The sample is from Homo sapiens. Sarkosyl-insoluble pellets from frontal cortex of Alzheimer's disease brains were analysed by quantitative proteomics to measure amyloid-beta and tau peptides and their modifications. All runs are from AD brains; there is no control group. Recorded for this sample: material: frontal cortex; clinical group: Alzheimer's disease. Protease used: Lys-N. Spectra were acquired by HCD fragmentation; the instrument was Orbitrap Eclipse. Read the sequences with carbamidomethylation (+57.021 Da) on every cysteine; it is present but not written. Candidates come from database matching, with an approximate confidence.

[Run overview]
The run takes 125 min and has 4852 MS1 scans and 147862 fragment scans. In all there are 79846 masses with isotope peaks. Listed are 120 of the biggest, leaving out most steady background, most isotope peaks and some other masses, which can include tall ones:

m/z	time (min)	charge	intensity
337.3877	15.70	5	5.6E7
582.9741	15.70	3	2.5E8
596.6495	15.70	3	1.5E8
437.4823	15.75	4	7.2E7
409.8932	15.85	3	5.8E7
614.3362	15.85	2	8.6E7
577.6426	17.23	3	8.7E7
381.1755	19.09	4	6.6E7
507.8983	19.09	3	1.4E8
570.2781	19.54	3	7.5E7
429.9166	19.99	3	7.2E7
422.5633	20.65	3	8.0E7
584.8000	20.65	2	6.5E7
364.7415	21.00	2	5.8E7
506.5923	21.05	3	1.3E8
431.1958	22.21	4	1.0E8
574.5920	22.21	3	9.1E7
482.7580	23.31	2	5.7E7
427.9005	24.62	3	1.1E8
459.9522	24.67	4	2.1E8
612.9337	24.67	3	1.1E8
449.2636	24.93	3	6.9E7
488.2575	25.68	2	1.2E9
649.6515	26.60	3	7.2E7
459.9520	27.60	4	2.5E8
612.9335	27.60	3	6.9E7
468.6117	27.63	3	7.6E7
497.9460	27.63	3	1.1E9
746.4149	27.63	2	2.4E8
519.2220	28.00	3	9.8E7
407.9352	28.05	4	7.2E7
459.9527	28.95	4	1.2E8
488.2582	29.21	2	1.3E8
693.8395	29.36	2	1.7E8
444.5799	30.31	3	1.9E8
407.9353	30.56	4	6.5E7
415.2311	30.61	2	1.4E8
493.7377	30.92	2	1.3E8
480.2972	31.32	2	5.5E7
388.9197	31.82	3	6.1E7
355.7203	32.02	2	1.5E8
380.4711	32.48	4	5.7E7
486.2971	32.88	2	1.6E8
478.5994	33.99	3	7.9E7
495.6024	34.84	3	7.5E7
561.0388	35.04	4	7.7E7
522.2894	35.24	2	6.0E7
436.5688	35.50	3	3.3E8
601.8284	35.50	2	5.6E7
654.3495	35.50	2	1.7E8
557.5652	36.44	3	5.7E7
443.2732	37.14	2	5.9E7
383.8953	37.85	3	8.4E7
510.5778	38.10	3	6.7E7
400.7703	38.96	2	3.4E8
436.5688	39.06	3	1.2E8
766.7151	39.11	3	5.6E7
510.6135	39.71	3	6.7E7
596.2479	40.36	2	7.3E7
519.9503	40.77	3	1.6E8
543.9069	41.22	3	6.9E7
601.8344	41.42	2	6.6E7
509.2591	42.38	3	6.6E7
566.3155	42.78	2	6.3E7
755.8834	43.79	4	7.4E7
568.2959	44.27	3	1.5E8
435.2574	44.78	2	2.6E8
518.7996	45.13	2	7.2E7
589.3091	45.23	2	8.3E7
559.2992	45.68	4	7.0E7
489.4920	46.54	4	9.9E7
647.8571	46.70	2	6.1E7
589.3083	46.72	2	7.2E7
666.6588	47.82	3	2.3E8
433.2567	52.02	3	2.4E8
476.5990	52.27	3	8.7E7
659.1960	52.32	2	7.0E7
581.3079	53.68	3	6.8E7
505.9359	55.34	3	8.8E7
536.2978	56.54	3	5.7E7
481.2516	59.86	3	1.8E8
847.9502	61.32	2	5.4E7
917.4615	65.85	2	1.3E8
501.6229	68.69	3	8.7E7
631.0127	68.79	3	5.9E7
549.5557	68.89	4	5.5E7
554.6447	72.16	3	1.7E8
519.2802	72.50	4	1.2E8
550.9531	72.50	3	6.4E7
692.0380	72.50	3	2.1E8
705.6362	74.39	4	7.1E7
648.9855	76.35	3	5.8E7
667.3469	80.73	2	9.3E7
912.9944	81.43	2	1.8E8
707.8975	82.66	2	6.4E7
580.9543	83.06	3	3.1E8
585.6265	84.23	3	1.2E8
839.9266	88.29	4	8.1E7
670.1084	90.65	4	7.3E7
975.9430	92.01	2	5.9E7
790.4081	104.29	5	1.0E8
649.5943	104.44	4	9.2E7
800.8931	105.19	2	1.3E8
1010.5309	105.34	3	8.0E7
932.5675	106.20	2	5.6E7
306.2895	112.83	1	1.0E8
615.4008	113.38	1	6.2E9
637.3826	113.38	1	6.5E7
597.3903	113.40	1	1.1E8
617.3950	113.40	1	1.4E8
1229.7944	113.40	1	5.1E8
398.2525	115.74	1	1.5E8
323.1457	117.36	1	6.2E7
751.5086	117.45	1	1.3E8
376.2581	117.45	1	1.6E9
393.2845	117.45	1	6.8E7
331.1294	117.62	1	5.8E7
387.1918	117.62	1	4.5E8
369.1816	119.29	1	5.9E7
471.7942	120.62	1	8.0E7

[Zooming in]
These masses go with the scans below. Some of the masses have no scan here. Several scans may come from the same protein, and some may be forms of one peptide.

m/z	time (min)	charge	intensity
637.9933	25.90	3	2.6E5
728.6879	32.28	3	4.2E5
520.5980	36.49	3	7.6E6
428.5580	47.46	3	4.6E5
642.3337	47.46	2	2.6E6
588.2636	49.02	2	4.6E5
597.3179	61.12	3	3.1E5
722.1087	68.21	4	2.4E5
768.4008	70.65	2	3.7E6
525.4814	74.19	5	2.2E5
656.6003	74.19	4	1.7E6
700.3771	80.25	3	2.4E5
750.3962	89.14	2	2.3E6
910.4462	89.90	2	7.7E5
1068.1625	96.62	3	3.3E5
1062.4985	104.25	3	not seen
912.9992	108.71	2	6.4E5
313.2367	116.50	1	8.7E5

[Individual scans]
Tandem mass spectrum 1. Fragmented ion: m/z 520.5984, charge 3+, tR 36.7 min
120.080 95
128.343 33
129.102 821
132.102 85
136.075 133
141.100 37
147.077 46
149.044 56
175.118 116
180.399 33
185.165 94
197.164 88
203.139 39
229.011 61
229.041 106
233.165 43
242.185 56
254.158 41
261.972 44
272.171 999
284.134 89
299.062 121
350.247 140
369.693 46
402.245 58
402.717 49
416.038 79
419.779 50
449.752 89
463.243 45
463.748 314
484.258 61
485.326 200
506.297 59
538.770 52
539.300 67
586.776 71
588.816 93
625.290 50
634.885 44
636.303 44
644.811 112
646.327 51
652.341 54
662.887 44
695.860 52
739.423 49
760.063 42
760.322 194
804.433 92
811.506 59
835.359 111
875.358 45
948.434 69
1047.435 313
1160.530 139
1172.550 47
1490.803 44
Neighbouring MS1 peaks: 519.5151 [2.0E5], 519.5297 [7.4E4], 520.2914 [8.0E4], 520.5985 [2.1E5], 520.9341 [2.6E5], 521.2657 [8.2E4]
Assigned peaks:
175.118 → y1
272.171 → y2
242.185 → b2
538.770 → b9++
644.811 → b11++
254.158 → y2-H2O
636.303 → b11-NH3++
120.080 → Imm-F
Best match: KLTADFREDPDPR, probable, 90%

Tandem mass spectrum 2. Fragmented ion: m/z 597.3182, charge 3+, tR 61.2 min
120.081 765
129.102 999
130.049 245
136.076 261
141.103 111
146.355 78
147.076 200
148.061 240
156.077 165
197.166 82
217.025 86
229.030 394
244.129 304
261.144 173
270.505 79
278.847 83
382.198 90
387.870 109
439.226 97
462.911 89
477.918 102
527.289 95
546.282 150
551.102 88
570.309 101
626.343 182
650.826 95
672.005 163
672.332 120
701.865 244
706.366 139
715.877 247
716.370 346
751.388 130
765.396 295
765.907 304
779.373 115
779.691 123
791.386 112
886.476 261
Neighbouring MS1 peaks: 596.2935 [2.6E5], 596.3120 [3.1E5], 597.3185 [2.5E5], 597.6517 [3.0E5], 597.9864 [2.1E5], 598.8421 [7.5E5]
Assigned peaks:
148.061 → y1
261.144 → y2
886.476 → y7
439.226 → b3
791.386 → b6
715.877 → b11++
765.396 → b12++
130.049 → y1-H2O
570.309 → b9-H2O++
650.826 → b10-NH3++
626.343 → int PRCLV
120.081 → Imm-F
136.076 → Imm-Y
Best match: KYFSQHLPRCLVIE, probable, 90%

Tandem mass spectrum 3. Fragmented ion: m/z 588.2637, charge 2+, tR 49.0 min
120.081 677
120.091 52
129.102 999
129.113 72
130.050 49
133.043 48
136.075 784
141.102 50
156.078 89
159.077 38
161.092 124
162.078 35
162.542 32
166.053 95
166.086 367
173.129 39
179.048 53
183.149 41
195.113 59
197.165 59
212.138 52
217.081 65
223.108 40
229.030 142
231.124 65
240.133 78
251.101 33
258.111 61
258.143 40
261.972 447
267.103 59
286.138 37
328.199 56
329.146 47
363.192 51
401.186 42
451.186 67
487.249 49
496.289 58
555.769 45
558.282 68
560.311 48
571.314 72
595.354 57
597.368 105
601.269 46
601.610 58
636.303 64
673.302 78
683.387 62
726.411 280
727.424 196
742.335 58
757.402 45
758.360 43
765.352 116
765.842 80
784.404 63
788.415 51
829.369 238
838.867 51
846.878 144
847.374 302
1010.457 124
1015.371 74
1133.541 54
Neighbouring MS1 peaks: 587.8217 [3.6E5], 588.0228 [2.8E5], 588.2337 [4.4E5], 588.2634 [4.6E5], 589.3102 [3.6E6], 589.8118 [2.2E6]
Assigned peaks:
166.086 → y1
329.146 → y2
487.249 → b5
558.282 → b6
673.302 → b7
847.374 → b9
1010.457 → b10
742.335 → b8-H2O
829.369 → b9-H2O
286.138 → int VDA
120.081 → Imm-F
136.075 → Imm-Y
Best match: KSGVDADSSYF, confident, 99%

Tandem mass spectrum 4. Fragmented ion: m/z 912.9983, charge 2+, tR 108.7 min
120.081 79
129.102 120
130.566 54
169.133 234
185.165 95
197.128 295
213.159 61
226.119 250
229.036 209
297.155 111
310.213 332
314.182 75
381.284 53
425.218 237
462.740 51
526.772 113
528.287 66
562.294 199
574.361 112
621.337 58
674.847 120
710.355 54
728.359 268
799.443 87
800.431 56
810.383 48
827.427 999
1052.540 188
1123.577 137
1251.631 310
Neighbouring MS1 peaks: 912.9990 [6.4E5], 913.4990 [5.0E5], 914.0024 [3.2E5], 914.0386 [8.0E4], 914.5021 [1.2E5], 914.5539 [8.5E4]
Assigned peaks:
574.361 → y5
528.287 → b5
728.359 → b7
827.427 → b8
1052.540 → b10
1123.577 → b11
1251.631 → b12
710.355 → b7-H2O
169.133 → int VP-CO
185.165 → int VL-CO
197.128 → int VP
213.159 → int VL
226.119 → int PQ
297.155 → int PQA
310.213 → int PVL
621.337 → int PQAQPV
120.081 → Imm-F
Best match: PPSVFAEVPQAQPVLVF, probable, 90%

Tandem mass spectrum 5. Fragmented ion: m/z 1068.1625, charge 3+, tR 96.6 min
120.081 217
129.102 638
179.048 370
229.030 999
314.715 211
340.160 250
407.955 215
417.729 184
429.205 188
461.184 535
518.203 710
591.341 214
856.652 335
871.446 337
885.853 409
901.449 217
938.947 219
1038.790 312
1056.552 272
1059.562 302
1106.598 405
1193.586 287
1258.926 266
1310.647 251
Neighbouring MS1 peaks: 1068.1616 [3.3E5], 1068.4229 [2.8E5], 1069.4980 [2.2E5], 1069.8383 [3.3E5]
Assigned peaks:
179.048 → y1
461.184 → y5
518.203 → y6
591.341 → b10++
Best match: KVDLAQRLQEALDAEM[Oxidation]LEDEAGGGGAGPGGAC at M+1, possible, 55%; or something unlisted, possible, 45%

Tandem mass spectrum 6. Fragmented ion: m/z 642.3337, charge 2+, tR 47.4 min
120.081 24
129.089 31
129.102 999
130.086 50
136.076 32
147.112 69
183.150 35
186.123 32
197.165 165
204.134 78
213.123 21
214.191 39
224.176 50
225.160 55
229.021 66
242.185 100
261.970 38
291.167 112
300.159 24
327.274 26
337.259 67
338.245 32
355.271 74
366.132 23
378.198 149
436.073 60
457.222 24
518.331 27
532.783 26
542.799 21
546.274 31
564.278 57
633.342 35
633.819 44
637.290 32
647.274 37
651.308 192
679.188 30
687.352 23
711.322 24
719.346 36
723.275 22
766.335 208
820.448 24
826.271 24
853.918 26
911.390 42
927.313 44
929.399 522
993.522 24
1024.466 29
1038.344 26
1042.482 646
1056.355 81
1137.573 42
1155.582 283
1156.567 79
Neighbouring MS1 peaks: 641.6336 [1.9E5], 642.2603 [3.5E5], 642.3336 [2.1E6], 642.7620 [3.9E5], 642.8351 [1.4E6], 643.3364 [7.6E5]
Assigned peaks:
147.112 → y1
204.134 → y2
291.167 → y3
378.198 → y4
564.278 → y5
651.308 → y6
766.335 → y7
929.399 → y8
1042.482 → y9
1155.582 → y10
242.185 → b2
355.271 → b3
518.331 → b4
1137.573 → b10
129.102 → y1-H2O
130.086 → y1-NH3
186.123 → y2-H2O
546.274 → y5-H2O
911.390 → y8-H2O
1024.466 → y9-H2O
224.176 → b2-H2O
225.160 → b2-NH3
337.259 → b3-H2O
338.245 → b3-NH3
214.191 → a2
327.274 → a3
633.819 → precursor-NH3++
366.132 → int YDS
136.076 → Imm-Y
Best match: KLIYDSWSSGK, confident, 99%

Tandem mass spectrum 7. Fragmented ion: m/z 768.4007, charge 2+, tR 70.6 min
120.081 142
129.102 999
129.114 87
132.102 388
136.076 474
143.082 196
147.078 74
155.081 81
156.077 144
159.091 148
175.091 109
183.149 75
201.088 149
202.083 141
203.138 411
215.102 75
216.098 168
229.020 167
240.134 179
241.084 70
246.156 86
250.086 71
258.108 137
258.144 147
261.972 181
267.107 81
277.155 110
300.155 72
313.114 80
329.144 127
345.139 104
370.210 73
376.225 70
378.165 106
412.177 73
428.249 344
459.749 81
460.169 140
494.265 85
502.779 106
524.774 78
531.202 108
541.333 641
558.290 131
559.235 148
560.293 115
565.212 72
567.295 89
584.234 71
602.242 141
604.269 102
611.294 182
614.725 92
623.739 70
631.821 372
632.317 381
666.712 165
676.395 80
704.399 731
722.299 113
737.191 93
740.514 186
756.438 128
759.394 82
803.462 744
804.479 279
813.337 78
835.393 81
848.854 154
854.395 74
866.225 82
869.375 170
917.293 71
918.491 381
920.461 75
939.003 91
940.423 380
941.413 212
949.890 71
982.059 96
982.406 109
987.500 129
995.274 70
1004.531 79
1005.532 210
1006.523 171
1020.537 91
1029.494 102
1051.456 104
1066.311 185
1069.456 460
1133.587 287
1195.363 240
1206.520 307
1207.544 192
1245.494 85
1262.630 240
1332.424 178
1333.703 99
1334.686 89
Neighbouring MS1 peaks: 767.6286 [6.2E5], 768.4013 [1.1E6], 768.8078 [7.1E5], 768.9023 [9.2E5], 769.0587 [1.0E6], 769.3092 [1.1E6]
Assigned peaks:
132.102 → y1
203.138 → y2
258.144 → b2
428.249 → b4
541.333 → b5
704.399 → b6
803.462 → b7
918.491 → b8
459.749 → b8++
1005.532 → b9
1133.587 → b10
567.295 → b10++
1262.630 → b11
631.821 → b11++
240.134 → b2-H2O
987.500 → b9-H2O
494.265 → b9-H2O++
558.290 → b10-H2O++
759.394 → precursor-H2O++
300.155 → int EAV
329.144 → int QEA
345.139 → int SQE
376.225 → int VLY
378.165 → int YVD
460.169 → int DSQE
136.076 → Imm-Y
632.317 → b11++ 13C
Best match: KEAVLYVDSQEAAL, confident, 99%

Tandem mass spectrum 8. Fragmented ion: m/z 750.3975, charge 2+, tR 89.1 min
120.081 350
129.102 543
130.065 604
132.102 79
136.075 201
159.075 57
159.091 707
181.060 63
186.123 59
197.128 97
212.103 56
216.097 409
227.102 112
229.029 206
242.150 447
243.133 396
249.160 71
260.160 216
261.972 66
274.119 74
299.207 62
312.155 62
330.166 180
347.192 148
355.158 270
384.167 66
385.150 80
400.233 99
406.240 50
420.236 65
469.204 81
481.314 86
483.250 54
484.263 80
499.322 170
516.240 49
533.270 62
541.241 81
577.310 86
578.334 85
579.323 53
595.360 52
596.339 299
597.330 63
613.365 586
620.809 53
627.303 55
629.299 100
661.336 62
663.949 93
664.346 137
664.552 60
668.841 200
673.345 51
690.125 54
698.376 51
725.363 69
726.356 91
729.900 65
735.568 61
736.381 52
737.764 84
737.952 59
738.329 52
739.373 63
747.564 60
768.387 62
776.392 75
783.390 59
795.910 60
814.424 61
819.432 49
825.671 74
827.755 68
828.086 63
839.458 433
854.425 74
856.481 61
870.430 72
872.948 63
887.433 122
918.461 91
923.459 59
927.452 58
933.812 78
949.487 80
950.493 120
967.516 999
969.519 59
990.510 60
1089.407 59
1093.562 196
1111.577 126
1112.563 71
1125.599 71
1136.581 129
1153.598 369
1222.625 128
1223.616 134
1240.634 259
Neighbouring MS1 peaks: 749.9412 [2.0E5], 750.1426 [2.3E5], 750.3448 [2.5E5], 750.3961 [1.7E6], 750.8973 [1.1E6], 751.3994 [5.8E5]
Assigned peaks:
132.102 → y1
260.160 → y2
347.192 → y3
533.270 → y4
661.336 → y5
887.433 → y7
186.123 → b2
299.207 → b3
499.322 → b5
613.365 → b6
839.458 → b8
420.236 → b8++
967.516 → b9
484.263 → b9++
1153.598 → b10
577.310 → b10++
1240.634 → b11
620.809 → b11++
242.150 → y2-H2O
243.133 → y2-NH3
330.166 → y3-NH3
516.240 → y4-NH3
481.314 → b5-H2O
595.360 → b6-H2O
596.339 → b6-NH3
950.493 → b9-NH3
1136.581 → b10-NH3
1222.625 → b11-H2O
1223.616 → b11-NH3
1125.599 → a10
212.103 → int NP
216.097 → int SQ
227.102 → int PE
274.119 → int WS
355.158 → int PEQ
469.204 → int NPEQ
541.241 → int PEQW
159.091 → Imm-W
Best match: KGISLNPEQWSQL, confident, 99%

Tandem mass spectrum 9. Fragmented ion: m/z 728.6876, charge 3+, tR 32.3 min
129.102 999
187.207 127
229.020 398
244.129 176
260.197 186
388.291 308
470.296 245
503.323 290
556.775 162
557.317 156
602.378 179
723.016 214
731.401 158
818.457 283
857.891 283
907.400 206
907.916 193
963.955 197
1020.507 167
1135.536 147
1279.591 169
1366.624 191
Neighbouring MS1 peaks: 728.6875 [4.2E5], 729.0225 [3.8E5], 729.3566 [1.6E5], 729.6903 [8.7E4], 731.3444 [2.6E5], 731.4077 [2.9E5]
Assigned peaks:
260.197 → y2
388.291 → y3
503.323 → y4
602.378 → y5
818.457 → y7
1020.507 → y9
1135.536 → y10
1279.591 → y12
857.891 → y17++
963.955 → y19++
470.296 → b4
731.401 → b7
1366.624 → b14
723.016 → precursor-NH3+++
244.129 → int DK
Best match: KELVSSSSSGSDSDSEVDKKL, confident, 99%

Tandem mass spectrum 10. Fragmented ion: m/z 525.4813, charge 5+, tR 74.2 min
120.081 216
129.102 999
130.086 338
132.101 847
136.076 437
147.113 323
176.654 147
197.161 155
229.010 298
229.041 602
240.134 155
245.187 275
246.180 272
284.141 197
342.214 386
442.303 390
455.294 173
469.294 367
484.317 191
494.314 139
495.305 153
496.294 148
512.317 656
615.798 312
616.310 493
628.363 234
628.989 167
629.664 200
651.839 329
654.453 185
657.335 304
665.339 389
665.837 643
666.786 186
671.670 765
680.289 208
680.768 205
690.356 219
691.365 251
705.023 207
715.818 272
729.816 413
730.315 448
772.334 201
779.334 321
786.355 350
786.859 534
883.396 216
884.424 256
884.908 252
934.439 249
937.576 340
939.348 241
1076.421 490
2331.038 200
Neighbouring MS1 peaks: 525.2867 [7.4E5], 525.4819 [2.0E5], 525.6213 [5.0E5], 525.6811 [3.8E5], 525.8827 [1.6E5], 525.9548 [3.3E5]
Assigned peaks:
147.113 → y1
246.180 → y2
442.303 → y4
654.453 → y6
937.576 → y8
469.294 → y8++
628.989 → y15+++
671.670 → y17+++
342.214 → b3
455.294 → b4
512.317 → b5
129.102 → y1-H2O
130.086 → y1-NH3
494.314 → b5-H2O
496.294 → int PWVL
136.076 → Imm-Y
Best match: KVNLGVGAYRTDDCHPWVLPVVK, probable, 90%

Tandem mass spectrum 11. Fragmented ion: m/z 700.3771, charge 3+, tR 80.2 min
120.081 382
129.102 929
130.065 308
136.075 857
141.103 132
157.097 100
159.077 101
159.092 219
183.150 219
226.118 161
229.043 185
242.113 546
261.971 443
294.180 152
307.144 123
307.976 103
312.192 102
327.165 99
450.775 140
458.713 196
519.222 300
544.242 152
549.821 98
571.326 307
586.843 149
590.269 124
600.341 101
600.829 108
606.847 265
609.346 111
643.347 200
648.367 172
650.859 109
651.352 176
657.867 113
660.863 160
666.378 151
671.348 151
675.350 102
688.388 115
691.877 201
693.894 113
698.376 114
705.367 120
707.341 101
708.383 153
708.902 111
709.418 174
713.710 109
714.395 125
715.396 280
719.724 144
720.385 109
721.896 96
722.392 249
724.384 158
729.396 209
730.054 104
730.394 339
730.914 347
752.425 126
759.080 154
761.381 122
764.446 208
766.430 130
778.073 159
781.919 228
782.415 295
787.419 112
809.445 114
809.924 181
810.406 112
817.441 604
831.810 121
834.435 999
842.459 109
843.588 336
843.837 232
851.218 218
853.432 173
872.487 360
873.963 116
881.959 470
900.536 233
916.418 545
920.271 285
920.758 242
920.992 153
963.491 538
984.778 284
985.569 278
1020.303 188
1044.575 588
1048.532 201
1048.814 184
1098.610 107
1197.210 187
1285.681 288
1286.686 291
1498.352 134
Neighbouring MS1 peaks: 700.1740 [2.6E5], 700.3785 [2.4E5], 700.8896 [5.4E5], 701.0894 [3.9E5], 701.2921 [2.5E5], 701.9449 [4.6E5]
Assigned peaks:
307.144 → y2
519.222 → y4
916.418 → y8
458.713 → y8++
709.418 → b7
872.487 → b8
985.569 → b9
129.102 → y1-H2O
136.075 → Imm-Y
Best match: KLEGIPAYIVVPQTAPDCK, probable, 90%

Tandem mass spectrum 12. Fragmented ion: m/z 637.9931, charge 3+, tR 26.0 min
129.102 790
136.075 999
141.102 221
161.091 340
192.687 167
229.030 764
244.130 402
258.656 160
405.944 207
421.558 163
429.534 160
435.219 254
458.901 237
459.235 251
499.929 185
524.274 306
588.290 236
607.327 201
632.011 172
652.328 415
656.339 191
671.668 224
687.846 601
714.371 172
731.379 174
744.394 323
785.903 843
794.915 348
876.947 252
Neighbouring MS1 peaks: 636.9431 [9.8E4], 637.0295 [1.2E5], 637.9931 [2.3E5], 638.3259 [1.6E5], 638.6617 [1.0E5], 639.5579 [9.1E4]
Assigned peaks:
161.091 → y2
588.290 → b12++
652.328 → b13++
687.846 → b14++
744.394 → b15++
794.915 → b16++
141.102 → b3-H2O++
785.903 → b16-H2O++
136.075 → Imm-Y
Best match: KAVVTHSSGNHGQALTYAA, probable, 90%

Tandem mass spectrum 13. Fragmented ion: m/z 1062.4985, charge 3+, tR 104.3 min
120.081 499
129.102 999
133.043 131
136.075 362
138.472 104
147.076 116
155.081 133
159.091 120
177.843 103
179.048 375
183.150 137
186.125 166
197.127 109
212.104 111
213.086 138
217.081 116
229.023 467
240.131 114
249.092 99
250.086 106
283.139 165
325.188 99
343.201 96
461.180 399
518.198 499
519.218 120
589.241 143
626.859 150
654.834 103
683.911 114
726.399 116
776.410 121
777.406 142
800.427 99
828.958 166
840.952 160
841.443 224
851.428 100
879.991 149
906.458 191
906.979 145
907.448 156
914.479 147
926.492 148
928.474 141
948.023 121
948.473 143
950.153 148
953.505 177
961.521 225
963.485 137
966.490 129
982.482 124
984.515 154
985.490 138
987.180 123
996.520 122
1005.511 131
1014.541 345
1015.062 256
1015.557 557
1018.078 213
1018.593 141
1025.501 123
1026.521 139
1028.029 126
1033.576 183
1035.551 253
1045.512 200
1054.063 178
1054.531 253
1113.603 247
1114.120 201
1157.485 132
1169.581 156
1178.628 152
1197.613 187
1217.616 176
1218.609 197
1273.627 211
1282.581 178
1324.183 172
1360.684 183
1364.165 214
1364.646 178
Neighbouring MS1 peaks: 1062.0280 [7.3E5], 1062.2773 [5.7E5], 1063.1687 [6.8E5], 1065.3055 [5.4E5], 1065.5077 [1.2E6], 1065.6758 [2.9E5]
Assigned peaks:
179.048 → y1
250.086 → y2
461.180 → y5
518.198 → y6
589.241 → y7
343.201 → b3
626.859 → b11++
840.952 → b15++
906.458 → b16++
325.188 → b3-H2O
133.043 → Imm-C(cam)
Best match: KVDLAQRLQEALDAEMLEDEAGGGGAGPGGAC, probable, 90%

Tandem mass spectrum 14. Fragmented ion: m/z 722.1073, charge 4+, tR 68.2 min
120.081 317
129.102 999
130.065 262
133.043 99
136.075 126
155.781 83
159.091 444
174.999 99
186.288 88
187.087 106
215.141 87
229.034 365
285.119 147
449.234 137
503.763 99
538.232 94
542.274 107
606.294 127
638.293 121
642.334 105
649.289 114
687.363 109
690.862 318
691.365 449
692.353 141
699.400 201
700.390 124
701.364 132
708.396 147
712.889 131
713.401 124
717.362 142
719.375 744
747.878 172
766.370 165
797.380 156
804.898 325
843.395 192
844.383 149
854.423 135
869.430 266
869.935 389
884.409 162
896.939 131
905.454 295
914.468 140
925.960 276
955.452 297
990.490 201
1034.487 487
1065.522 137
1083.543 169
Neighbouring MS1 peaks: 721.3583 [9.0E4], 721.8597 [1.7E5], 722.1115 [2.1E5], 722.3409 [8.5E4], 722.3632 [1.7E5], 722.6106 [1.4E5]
Assigned peaks:
449.234 → y4
797.380 → y7
884.409 → y8
955.452 → y9
1083.543 → y10
542.274 → y10++
642.334 → y12++
690.862 → y13++
747.878 → y14++
804.898 → y15++
869.430 → y16++
925.960 → y17++
990.490 → y18++
606.294 → b6
719.375 → b7
905.454 → b8
1034.487 → b9
129.102 → y1-H2O
1065.522 → y10-H2O
701.364 → b7-H2O
843.395 → b15-NH3++
717.362 → precursor-H2O++++
120.081 → Imm-F
136.075 → Imm-Y
159.091 → Imm-W
691.365 → y13++ 13C
869.935 → y16++ 13C
Best match: KGFSEGLWEIENNPTVKASGYQSSQK at M+1, confident, 99%

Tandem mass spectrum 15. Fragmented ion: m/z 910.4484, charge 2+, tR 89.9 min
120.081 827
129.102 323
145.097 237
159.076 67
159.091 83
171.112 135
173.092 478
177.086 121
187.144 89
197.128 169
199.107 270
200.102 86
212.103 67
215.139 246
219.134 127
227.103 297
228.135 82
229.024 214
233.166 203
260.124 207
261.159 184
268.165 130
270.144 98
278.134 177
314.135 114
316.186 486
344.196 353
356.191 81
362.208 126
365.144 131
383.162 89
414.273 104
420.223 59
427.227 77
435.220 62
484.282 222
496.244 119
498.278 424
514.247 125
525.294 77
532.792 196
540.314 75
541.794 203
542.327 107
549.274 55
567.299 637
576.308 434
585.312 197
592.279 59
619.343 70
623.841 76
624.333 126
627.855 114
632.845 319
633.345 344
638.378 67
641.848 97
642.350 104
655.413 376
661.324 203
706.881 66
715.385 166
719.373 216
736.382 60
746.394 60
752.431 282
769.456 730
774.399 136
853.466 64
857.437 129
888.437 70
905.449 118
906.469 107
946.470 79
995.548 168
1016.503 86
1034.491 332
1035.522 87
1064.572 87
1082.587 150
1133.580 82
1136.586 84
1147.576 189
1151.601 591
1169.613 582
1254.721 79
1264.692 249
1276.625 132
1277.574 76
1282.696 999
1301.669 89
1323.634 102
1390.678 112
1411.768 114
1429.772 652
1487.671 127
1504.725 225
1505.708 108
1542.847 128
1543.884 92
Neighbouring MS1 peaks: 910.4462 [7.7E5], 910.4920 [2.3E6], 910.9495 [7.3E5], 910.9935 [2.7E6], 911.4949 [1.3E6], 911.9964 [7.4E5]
Assigned peaks:
219.134 → y2
316.186 → y3
420.223 → b4
549.274 → b5
719.373 → b7
905.449 → b8
1034.491 → b9
1147.576 → b10
1276.625 → b11
1390.678 → b12
1504.725 → b13
888.437 → b8-NH3
1487.671 → b13-NH3
120.081 → Imm-F
159.091 → Imm-W
Best match: KGFSEGLWEIENNPTV, confident, 99%

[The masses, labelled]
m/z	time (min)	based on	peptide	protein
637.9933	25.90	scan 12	KAVVTHSSGNHGQALTYAA	SRR
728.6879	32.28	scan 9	KELVSSSSSGSDSDSEVDKKL	SUB1
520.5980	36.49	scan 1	KLTADFREDPDPR	GOT1
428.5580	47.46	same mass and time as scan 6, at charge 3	KLIYDSWSSGK	CRYM
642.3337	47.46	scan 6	KLIYDSWSSGK	CRYM
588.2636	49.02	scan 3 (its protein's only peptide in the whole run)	KSGVDADSSYF	DHRS7 (rests on one peptide)
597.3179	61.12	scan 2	KYFSQHLPRCLVIE	FBXL16
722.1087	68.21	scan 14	KGFSEGLWEIENNPTVKASGYQSSQK at M+1	HDGF
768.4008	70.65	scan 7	KEAVLYVDSQEAAL	CRYM
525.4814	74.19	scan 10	KVNLGVGAYRTDDCHPWVLPVVK	GOT1
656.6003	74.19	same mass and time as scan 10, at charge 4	KVNLGVGAYRTDDCHPWVLPVVK	GOT1
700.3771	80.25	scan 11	KLEGIPAYIVVPQTAPDCK	SRR
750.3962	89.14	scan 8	KGISLNPEQWSQL	SUB1
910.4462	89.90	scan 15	KGFSEGLWEIENNPTV	HDGF
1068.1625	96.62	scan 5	KVDLAQRLQEALDAEM[Oxidation]LEDEAGGGGAGPGGAC at M+1 (uncertain)	HNRNPUL2, if the peptide is right
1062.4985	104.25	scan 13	KVDLAQRLQEALDAEMLEDEAGGGGAGPGGAC	HNRNPUL2
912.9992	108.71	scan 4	PPSVFAEVPQAQPVLVF	GOT1
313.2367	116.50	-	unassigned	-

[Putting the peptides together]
- Scans 1, 4 and 10: 3 peptides of Aspartate aminotransferase, cytoplasmic (GOT1, P17174). These scans cover residues 3-55 of its 413 residues.
- Scans 6 and 7: 2 peptides of Ketimine reductase mu-crystallin (CRYM, Q14894). These scans cover residues 242-255 and 304-314 of its 314 residues.
- Scans 8 and 9: 2 peptides of Activated RNA polymerase II transcriptional coactivator p15 (SUB1, P53999). These scans cover residues 5-25 and 101-113 of its 127 residues.
- Scans 11 and 12: 2 peptides of Serine racemase (SRR, Q9GZT4). These scans cover residues 77-114 of its 340 residues.
- Scans 14 and 15: 2 peptides of Hepatoma-derived growth factor (HDGF, P51858). These scans cover residues 80-105 of its 240 residues.